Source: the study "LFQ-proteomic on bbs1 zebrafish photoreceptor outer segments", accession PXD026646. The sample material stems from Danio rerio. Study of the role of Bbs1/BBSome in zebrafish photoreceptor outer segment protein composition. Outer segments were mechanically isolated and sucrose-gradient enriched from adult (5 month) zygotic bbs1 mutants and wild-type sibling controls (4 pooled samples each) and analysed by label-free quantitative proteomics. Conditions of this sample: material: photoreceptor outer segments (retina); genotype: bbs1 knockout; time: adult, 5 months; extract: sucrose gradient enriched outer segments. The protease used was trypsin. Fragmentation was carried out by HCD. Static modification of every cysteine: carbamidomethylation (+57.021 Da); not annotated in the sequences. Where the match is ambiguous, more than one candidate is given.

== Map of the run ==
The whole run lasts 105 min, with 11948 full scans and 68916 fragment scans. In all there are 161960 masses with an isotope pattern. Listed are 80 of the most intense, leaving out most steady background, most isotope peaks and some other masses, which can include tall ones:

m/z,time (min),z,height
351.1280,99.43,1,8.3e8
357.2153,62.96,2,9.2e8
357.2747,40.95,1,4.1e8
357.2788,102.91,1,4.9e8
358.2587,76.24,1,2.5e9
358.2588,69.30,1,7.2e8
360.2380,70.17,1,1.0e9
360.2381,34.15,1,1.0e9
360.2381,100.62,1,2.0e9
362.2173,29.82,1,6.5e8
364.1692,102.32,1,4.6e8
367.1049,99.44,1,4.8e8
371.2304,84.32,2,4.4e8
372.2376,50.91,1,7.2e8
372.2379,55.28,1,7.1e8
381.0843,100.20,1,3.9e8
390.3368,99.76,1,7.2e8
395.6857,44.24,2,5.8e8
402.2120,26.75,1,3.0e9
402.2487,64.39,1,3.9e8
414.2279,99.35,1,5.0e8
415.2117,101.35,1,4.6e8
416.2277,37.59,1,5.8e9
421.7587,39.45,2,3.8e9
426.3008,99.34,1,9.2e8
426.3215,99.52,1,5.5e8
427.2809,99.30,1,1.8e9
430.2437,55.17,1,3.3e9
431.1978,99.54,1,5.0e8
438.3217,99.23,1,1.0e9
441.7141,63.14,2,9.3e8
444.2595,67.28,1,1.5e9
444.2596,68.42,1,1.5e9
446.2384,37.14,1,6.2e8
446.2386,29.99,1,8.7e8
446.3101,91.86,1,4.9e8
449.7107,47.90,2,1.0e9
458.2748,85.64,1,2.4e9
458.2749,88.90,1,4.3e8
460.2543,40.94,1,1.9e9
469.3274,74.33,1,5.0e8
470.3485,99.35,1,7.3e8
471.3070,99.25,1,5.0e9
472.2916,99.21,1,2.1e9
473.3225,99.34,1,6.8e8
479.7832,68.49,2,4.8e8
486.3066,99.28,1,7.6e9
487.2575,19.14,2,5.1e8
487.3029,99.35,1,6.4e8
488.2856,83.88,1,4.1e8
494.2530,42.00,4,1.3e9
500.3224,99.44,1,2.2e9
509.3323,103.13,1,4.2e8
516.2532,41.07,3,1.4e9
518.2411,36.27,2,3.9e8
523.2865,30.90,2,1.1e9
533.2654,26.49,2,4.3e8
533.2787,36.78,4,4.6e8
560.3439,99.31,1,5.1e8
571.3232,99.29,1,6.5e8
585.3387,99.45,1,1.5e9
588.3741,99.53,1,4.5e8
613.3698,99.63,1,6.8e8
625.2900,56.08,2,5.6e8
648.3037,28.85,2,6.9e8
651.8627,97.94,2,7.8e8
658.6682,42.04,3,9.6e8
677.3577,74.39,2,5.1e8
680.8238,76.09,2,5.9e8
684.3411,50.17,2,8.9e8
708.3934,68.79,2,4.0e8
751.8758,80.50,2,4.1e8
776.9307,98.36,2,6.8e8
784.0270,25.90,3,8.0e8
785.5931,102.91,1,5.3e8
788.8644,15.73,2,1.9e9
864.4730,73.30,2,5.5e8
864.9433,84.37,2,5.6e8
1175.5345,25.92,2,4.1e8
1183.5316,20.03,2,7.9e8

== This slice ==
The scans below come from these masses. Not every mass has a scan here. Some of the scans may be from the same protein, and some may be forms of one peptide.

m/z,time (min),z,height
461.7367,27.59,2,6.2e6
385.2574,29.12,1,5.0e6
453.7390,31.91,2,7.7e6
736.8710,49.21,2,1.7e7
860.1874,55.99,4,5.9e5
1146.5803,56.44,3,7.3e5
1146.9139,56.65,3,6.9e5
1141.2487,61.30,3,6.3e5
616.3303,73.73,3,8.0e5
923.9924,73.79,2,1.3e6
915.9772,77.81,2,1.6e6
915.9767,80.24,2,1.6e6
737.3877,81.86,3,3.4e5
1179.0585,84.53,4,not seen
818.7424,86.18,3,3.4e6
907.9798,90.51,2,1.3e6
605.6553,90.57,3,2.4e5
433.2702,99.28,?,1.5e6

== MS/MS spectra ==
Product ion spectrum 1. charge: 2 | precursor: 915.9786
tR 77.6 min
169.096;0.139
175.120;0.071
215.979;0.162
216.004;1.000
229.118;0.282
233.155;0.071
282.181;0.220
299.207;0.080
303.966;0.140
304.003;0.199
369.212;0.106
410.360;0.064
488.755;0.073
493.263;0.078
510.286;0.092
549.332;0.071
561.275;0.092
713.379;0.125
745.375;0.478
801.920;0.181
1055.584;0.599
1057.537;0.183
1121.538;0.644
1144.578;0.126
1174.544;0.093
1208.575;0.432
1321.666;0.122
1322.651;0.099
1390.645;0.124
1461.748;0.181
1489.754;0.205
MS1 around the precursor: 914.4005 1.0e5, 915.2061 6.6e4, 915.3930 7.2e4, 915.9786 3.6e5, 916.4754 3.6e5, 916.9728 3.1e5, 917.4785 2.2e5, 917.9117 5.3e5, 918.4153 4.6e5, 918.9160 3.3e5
Fragment ions: [(175.120, "y1+ +R"), (1121.538, "y10+"), (561.275, "y10++"), (1208.575, "y11+ +S"), (1321.666, "y12+ +L"), (1489.754, "y14+ +PA"), (745.375, "y14++"), (801.920, "y15++ +L"), (229.118, "b2+ +VE"), (510.286, "b5+ +LPA"), (1144.578, "y11-CH4SO+"), (713.379, "y14-CH4SO++"), (282.181, "LPA internal"), (369.212, "PALS internal")]
What it could be: {"VELPALSPTMQM(+15.99)GTIAR": 0.50, "VELPALSPTM(+15.99)QMGTIAR": 0.40}
The doubt is over which residue is modified.

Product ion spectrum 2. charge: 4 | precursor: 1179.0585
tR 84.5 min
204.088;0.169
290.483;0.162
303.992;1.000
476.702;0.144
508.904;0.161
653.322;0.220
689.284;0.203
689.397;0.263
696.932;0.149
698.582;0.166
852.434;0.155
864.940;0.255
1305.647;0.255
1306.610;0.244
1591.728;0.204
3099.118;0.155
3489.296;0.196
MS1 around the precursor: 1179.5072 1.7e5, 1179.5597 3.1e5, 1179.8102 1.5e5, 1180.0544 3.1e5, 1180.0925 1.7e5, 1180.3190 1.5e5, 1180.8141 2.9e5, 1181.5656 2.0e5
Fragment ions: none
What it could be: no confident match

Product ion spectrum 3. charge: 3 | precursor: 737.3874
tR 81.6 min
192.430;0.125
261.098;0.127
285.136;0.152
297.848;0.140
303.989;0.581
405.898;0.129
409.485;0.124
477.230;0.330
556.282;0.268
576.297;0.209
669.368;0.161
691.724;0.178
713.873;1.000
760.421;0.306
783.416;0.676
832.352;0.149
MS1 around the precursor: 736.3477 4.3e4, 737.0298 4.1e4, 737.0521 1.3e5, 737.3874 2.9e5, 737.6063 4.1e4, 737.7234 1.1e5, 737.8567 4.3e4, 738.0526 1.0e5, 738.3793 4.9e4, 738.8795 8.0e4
Fragment ions: [(477.230, "y5+"), (576.297, "y6+ +V"), (760.421, "y8+ +LA"), (713.873, "y14++"), (285.136, "b2+ +HF"), (556.282, "b5+ +SAI"), (669.368, "b6+ +I"), (783.416, "b7+ +N")]
What it could be: {"HFSAIINPPQACILAVGGSEK at M+1": 0.90}

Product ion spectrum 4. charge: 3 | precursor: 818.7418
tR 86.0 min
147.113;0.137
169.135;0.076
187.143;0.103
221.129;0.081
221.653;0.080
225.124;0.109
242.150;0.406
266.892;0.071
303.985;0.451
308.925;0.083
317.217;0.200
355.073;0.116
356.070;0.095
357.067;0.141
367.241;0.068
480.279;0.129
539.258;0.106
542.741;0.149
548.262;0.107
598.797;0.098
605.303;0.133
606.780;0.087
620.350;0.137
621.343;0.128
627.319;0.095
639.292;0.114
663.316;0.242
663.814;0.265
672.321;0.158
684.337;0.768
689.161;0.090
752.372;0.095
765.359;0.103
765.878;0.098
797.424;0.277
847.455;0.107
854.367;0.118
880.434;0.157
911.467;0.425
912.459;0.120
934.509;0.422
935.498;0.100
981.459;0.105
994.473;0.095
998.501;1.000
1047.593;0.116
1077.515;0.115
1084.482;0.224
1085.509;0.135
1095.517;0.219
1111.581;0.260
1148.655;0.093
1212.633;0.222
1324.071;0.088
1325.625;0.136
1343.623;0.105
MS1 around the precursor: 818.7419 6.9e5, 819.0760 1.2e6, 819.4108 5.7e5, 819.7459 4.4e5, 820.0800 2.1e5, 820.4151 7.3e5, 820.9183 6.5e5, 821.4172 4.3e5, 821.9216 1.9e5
Fragment ions: [(147.113, "y1+ +K"), (317.217, "y3+ +GI"), (480.279, "y4+ +Y"), (627.319, "y5+ +M(+15.99)"), (684.337, "y6+ +G"), (797.424, "y7+ +L"), (911.467, "y8+ +N"), (998.501, "y9+ +S"), (1111.581, "y10+ +I"), (1212.633, "y11+ +T"), (242.150, "b2+ +LQ"), (605.303, "b5+ +PHE"), (752.372, "b6+ +F"), (880.434, "b7+ +Q"), (994.473, "b9+ +GG"), (1095.517, "b10+ +T"), (548.262, "b10++"), (1343.623, "b12+ +FT"), (672.321, "b12++"), (981.459, "y9-NH3+"), (225.124, "b2-NH3+"), (1077.515, "b10-H2O+"), (539.258, "b10-H2O++"), (1325.625, "b12-H2O+"), (663.316, "b12-H2O++"), (663.814, "b12-NH3++"), (639.292, "PHEFQ internal")]
What it could be: {"LQPHEFQGGTFTISNLGM(+15.99)YGIK": 0.99}

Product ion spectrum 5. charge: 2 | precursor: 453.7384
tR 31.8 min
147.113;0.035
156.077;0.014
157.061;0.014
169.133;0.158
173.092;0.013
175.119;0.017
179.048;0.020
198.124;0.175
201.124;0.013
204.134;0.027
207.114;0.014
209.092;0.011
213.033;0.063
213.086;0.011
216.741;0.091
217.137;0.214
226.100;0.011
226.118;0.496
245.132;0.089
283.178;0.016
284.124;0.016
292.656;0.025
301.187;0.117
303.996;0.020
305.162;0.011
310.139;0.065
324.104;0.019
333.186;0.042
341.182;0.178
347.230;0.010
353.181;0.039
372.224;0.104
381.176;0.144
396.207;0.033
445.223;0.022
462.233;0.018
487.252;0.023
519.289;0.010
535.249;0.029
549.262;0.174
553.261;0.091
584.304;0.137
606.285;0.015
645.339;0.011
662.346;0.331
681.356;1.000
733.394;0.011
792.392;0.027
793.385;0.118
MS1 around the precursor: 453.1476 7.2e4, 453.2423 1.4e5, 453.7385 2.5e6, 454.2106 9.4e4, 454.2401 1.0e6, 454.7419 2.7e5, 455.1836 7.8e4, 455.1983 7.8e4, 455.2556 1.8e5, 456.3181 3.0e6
Fragment ions: [(175.119, "y1+ +R"), (333.186, "y3+ +GT"), (462.233, "y4+ +E"), (549.262, "y5+ +S"), (662.346, "y6+ +I"), (793.385, "y7+ +M"), (245.132, "b2+ +IM"), (217.137, "a2+"), (445.223, "precursor-NH3++")]
What it could be: {"IMISEGTR": 0.99}

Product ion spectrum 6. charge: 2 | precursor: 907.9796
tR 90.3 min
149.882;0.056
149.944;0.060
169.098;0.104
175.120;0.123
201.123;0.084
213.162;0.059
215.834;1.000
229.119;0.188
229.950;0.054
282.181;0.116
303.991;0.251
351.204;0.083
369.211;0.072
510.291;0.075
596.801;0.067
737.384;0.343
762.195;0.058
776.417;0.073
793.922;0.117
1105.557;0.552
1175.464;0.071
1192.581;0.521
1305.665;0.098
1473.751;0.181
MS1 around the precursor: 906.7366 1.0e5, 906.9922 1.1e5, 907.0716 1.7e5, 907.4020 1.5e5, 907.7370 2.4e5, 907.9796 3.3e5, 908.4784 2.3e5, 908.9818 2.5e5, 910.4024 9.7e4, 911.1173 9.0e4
Fragment ions: [(175.120, "y1+ +R"), (776.417, "y7+"), (1105.557, "y10+ +PTM"), (1192.581, "y11+ +S"), (596.801, "y11++"), (1305.665, "y12+ +L"), (1473.751, "y14+ +PA"), (737.384, "y14++"), (793.922, "y15++ +L"), (229.119, "b2+ +VE"), (510.291, "b5+ +LPA"), (201.123, "a2+"), (169.098, "PA internal"), (282.181, "LPA internal"), (369.211, "PALS internal")]
What it could be: {"VELPALSPTMQMGTIAR": 0.90}

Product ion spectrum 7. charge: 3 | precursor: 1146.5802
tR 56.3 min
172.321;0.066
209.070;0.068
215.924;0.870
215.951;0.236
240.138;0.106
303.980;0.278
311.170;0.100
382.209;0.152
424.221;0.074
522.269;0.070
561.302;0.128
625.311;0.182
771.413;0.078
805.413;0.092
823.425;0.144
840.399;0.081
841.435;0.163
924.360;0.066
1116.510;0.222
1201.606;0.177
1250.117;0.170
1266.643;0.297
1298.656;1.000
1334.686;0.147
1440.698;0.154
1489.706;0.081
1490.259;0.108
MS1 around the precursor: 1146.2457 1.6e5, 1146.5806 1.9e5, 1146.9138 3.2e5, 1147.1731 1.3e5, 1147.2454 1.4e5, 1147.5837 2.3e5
Fragment ions: [(625.311, "y5+"), (1116.510, "y10+"), (1440.698, "y13+ +PQV"), (840.399, "y16++ +PAA"), (1201.606, "y24++"), (1250.117, "y25++ +P"), (1298.656, "y26++ +P"), (841.435, "b10+"), (1266.643, "y26-CH4SO++"), (823.425, "b10-H2O+"), (311.170, "APAA internal"), (382.209, "QVPG internal"), (561.302, "PPPPAT internal")]
What it could be: {"ITSSAPAAAAPPPPATPTSAPAAPQVPGSSYPPHM(+15.99)K at M+1": 0.60}

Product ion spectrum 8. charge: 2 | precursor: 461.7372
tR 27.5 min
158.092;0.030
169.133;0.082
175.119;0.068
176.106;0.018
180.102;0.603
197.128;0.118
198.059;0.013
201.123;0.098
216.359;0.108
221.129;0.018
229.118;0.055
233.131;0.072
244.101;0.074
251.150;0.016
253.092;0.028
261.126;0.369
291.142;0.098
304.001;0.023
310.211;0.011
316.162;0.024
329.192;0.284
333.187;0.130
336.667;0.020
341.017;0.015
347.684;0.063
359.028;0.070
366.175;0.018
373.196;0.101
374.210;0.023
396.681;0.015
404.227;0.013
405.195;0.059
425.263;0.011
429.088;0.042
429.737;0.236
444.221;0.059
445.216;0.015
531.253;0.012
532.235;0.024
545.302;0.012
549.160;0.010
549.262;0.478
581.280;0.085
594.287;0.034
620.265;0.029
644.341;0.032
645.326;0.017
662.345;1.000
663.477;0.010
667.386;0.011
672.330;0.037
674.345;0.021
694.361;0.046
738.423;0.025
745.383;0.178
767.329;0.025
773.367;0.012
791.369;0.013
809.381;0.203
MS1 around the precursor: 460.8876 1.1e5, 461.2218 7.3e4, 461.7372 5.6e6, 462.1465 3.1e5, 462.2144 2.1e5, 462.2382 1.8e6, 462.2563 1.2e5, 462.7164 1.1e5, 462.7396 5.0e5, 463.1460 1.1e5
Relative to scan 5, this peptide measures about 16.00 Da heavier. Shared peaks include scan 5's y1+, y3+, y5+ and y6+. Shifted by that mass: that scan's b2+ to 261.126, y7+ to 809.381.
Fragment ions: [(175.119, "y1+ +R"), (333.187, "y3+ +GT"), (549.262, "y5+ +SE"), (662.345, "y6+ +I"), (809.381, "y7+ +M(+15.99)"), (405.195, "y7++"), (261.126, "b2+ +IM(+15.99)"), (374.210, "b3+ +I"), (158.092, "y1-NH3+"), (316.162, "y3-NH3+"), (444.221, "y4-H2O+"), (531.253, "y5-H2O+"), (532.235, "y5-NH3+"), (644.341, "y6-H2O+"), (645.326, "y6-NH3+"), (745.383, "y7-CH4SO+"), (791.369, "y7-H2O+"), (373.196, "y7-CH4SO++"), (396.681, "y7-NH3++"), (197.128, "b2-CH4SO+"), (310.211, "b3-CH4SO+"), (233.131, "a2+"), (429.737, "precursor-CH4SO++"), (201.123, "IS internal")]
What it could be: {"IM(+15.99)ISEGTR": 0.99}

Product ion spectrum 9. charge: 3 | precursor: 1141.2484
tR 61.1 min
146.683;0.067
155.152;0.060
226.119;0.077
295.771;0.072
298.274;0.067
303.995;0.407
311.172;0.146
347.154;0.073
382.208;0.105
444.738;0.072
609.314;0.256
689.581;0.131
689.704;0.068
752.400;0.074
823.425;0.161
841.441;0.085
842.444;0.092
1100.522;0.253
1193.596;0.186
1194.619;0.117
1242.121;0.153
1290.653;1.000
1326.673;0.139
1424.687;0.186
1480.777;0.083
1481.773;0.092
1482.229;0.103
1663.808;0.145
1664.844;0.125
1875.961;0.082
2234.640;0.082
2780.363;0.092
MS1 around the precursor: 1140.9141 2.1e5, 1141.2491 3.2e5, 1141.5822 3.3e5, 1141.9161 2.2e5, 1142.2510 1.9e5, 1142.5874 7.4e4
Fragment ions: [(609.314, "y5+"), (1100.522, "y10+"), (1424.687, "y13+ +PQV"), (1663.808, "y16+ +PAA"), (1193.596, "y24++"), (1242.121, "y25++ +P"), (1290.653, "y26++ +P"), (841.441, "b10+"), (752.400, "b9-H2O+"), (823.425, "b10-H2O+"), (1480.777, "b17-H2O+"), (226.119, "PQ internal"), (311.172, "APAA internal"), (347.154, "TSSA internal"), (382.208, "QVPG internal"), (842.444, "b10+ isotope"), (1481.773, "b17-H2O+ isotope")]
What it could be: {"ITSSAPAAAAPPPPATPTSAPAAPQVPGSSYPPHMK at M+1": 0.60}

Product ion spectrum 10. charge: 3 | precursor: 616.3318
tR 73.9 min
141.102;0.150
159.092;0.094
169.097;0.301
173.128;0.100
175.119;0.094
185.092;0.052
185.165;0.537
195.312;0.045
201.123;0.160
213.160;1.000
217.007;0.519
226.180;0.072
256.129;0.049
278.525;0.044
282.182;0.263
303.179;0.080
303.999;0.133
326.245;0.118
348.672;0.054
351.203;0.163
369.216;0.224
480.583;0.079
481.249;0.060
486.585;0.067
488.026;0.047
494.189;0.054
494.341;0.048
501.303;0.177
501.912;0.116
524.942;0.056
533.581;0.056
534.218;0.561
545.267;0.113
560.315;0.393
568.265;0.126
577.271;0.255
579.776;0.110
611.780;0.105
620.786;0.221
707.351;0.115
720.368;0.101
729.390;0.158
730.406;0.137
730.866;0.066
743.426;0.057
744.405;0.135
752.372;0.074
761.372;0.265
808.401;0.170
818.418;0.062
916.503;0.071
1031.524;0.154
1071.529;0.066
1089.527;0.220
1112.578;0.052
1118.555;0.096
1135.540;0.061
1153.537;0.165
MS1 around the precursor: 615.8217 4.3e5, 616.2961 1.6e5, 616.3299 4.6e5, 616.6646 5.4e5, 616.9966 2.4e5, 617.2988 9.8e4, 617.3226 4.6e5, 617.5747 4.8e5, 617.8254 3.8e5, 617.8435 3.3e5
Fragment ions: [(175.119, "y1+ +R"), (303.179, "y2+ +Q"), (560.315, "y5+ +GTV"), (707.351, "y6+ +M(+15.99)"), (808.401, "y7+ +T"), (1153.537, "y10+ +PTM(+15.99)"), (577.271, "y10++"), (620.786, "y11++ +S"), (761.372, "y14++ +PAL"), (213.160, "b2+ +VL"), (326.245, "b3+ +L"), (744.405, "y7-CH4SO+"), (568.265, "y10-H2O++"), (611.780, "y11-H2O++"), (752.372, "y14-H2O++"), (185.165, "a2+"), (141.102, "PA-CO internal"), (169.097, "PA internal"), (173.128, "LS-CO internal"), (185.092, "SP internal"), (201.123, "LS internal"), (282.182, "LPA internal"), (369.216, "PALS internal")]
What it could be: {"VLLPALSPTM(+15.99)TM(+15.99)GTVQR": 0.99}

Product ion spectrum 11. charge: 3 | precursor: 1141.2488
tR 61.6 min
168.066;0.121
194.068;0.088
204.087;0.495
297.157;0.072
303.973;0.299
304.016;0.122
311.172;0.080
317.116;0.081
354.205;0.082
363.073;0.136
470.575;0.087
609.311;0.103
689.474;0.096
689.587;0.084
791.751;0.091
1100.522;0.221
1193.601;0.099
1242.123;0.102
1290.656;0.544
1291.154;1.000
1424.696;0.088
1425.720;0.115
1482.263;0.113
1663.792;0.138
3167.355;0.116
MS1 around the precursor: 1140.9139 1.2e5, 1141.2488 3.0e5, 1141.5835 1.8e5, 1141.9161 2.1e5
Fragment ions: [(609.311, "y5+"), (1100.522, "y10+"), (1424.696, "y13+ +PQV"), (1193.601, "y24++"), (1242.123, "y25++ +P"), (1290.656, "y26++ +P"), (297.157, "APQ internal"), (311.172, "APAA internal"), (1291.154, "y26++ isotope")]
What it could be: {"ITSSAPAAAAPPPPATPTSAPAAPQVPGSSYPPHMK at M+1": 0.60}

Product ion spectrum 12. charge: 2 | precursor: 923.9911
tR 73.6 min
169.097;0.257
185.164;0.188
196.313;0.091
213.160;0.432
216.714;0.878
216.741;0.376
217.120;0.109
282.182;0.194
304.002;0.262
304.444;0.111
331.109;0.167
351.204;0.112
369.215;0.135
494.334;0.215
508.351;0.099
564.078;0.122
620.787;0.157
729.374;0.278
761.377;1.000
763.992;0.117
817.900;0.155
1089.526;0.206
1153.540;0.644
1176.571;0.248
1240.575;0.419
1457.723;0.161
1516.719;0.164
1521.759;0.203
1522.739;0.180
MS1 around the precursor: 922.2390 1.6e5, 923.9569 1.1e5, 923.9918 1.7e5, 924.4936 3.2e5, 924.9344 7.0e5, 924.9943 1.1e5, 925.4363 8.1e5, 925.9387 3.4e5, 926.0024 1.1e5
Same neutral mass as scan 10, in a different charge state and at about the same time. Shared peaks include that scan's b2+, y10+, y11++ and y14++.
Fragment ions: [(1153.540, "y10+"), (1240.575, "y11+ +S"), (620.787, "y11++"), (1521.759, "y14+ +PAL"), (761.377, "y14++"), (213.160, "b2+ +VL"), (494.334, "b5+ +LPA"), (1176.571, "y11-CH4SO+"), (729.374, "y14-CH4SO++"), (185.164, "a2+"), (169.097, "PA internal"), (282.182, "LPA internal"), (369.215, "PALS internal")]
What it could be: {"VLLPALSPTM(+15.99)TM(+15.99)GTVQR": 0.90}

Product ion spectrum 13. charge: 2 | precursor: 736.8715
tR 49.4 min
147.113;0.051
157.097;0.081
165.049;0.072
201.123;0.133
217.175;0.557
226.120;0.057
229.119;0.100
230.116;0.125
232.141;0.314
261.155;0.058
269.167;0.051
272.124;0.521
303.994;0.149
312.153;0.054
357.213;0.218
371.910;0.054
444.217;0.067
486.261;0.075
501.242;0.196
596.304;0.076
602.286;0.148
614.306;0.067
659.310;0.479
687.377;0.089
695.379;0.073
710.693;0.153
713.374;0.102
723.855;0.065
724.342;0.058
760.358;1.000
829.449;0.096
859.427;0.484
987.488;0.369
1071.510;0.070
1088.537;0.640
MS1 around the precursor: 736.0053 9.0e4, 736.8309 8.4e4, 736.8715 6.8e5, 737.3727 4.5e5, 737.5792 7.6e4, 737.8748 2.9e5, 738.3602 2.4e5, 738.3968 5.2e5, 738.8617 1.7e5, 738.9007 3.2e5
Fragment ions: [(232.141, "y2+ +GR"), (444.217, "y4+ +PD"), (501.242, "y5+ +G"), (602.286, "y6+ +T"), (659.310, "y7+ +G"), (760.358, "y8+ +T"), (859.427, "y9+ +V"), (987.488, "y10+ +Q"), (1088.537, "y11+ +T"), (157.097, "b2+ +GV"), (272.124, "b3+ +D"), (486.261, "b5+ +IT"), (614.306, "b6+ +Q"), (713.374, "b7+ +V"), (1071.510, "y11-NH3+"), (596.304, "b6-H2O+"), (695.379, "b7-H2O+"), (201.123, "VT internal"), (229.119, "DI internal")]
What it could be: {"GVDITQVTGTGPDGR": 0.99}

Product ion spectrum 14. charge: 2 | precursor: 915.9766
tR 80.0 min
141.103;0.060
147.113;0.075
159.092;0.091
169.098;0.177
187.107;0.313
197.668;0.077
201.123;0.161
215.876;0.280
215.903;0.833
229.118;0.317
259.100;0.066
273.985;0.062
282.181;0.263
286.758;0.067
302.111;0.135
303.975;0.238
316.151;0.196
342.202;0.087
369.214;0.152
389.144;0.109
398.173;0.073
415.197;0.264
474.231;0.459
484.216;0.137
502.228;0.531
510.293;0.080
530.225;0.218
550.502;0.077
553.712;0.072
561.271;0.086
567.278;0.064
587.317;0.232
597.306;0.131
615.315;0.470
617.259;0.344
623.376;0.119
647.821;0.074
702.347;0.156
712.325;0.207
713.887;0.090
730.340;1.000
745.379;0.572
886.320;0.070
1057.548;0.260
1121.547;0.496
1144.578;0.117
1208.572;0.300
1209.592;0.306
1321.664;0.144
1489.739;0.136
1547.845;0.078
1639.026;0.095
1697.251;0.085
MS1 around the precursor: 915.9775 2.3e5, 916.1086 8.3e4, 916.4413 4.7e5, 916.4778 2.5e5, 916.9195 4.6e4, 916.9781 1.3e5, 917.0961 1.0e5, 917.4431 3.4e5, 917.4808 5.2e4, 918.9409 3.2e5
Fragment ions: [(1121.547, "y10+"), (561.271, "y10++"), (1208.572, "y11+ +S"), (1321.664, "y12+ +L"), (1489.739, "y14+ +PA"), (745.379, "y14++"), (229.118, "b2+ +VE"), (342.202, "b3+ +L"), (510.293, "b5+ +PA"), (623.376, "b6+ +L"), (1057.548, "y10-CH4SO+"), (1144.578, "y11-CH4SO+"), (201.123, "a2+"), (282.181, "LPA internal"), (369.214, "PALS internal")]
What it could be: {"VELPALSPTMQM(+15.99)GTIAR": 0.50, "VELPALSPTM(+15.99)QMGTIAR": 0.40}
The doubt is over which residue is modified.

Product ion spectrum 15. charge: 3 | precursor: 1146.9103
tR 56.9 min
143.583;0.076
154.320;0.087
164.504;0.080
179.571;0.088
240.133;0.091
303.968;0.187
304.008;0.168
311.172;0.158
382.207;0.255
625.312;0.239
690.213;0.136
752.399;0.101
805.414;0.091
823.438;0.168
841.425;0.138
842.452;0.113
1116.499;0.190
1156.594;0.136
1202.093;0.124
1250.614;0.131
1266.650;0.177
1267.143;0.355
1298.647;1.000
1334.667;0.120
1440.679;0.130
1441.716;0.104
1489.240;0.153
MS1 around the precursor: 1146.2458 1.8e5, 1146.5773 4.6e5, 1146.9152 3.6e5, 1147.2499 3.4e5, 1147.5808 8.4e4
Fragment ions: [(625.312, "y5+"), (1116.499, "y10+"), (1440.679, "y13+ +PQV"), (1298.647, "y26++"), (1489.240, "y31++"), (841.425, "b10+"), (752.399, "b9-H2O+"), (823.438, "b10-H2O+"), (240.133, "APA internal"), (311.172, "APAA internal"), (382.207, "QVPG internal")]
What it could be: {"ITSSAPAAAAPPPPATPTSAPAAPQVPGSSYPPHM(+15.99)K at M+2": 0.60}

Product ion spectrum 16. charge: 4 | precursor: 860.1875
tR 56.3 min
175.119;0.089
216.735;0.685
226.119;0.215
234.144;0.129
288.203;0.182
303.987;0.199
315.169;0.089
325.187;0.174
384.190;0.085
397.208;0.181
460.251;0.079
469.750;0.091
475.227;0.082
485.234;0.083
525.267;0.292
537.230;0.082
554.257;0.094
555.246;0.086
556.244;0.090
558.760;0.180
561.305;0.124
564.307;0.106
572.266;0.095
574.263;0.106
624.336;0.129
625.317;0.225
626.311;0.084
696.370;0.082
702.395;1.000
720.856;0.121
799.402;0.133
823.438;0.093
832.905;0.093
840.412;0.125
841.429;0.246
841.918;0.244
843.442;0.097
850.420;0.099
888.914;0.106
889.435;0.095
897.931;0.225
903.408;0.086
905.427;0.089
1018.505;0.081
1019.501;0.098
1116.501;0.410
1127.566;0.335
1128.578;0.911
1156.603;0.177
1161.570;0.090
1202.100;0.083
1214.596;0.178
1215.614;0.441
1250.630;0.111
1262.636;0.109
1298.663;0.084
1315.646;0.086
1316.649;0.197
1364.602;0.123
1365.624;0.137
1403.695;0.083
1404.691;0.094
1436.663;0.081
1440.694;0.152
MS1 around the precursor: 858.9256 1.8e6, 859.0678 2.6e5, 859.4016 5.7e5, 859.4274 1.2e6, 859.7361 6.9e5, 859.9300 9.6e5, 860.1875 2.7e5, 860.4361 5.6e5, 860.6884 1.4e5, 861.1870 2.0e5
Fragment ions: [(625.317, "y5+"), (1116.501, "y10+"), (558.760, "y10++"), (1440.694, "y13+ +PQV"), (720.856, "y13++"), (840.412, "y16++ +PAA"), (1018.505, "y20++"), (1298.663, "y26++"), (841.429, "b10+"), (823.438, "b10-H2O+")]
What it could be: {"ITSSAPAAAAPPPPATPTSAPAAPQVPGSSYPPHM(+15.99)K at M+1": 0.60}

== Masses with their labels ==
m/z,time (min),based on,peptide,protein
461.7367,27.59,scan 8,IM(+15.99)ISEGTR,dlat
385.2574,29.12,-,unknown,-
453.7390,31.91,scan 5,IMISEGTR,dlat
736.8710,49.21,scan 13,GVDITQVTGTGPDGR,dlat
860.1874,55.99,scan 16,ITSSAPAAAAPPPPATPTSAPAAPQVPGSSYPPHM(+15.99)K at M+1 (uncertain),"dlat, if the peptide is right"
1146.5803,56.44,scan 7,ITSSAPAAAAPPPPATPTSAPAAPQVPGSSYPPHM(+15.99)K at M+1 (uncertain),"dlat, if the peptide is right"
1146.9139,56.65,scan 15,ITSSAPAAAAPPPPATPTSAPAAPQVPGSSYPPHM(+15.99)K at M+2 (uncertain),"dlat, if the peptide is right"
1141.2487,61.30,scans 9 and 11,ITSSAPAAAAPPPPATPTSAPAAPQVPGSSYPPHMK at M+1 (uncertain),"dlat, if the peptide is right"
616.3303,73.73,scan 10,VLLPALSPTM(+15.99)TM(+15.99)GTVQR,dlat
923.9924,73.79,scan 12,VLLPALSPTM(+15.99)TM(+15.99)GTVQR,dlat
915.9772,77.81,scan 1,VELPALSPTMQM(+15.99)GTIAR (site uncertain),dlat
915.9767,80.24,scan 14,VELPALSPTMQM(+15.99)GTIAR (site uncertain),dlat
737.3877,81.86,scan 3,HFSAIINPPQACILAVGGSEK at M+1,dlat
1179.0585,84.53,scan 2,unknown,-
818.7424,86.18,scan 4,LQPHEFQGGTFTISNLGM(+15.99)YGIK,dlat
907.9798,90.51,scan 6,VELPALSPTMQMGTIAR,dlat
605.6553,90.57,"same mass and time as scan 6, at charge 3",VELPALSPTMQMGTIAR,dlat
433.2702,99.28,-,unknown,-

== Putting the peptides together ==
- Scans 1, 3, 4, 5, 6, 8, 10, 12, 13 and 14: 6 peptides of Acetyltransferase component of pyruvate dehydrogenase complex (dlat, Q804C3). These scans cover residues 95-111, 221-237, 275-282, 367-381 and 558-600 of its 652 residues. Scans 7, 9, 11, 15 and 16 may belong here too.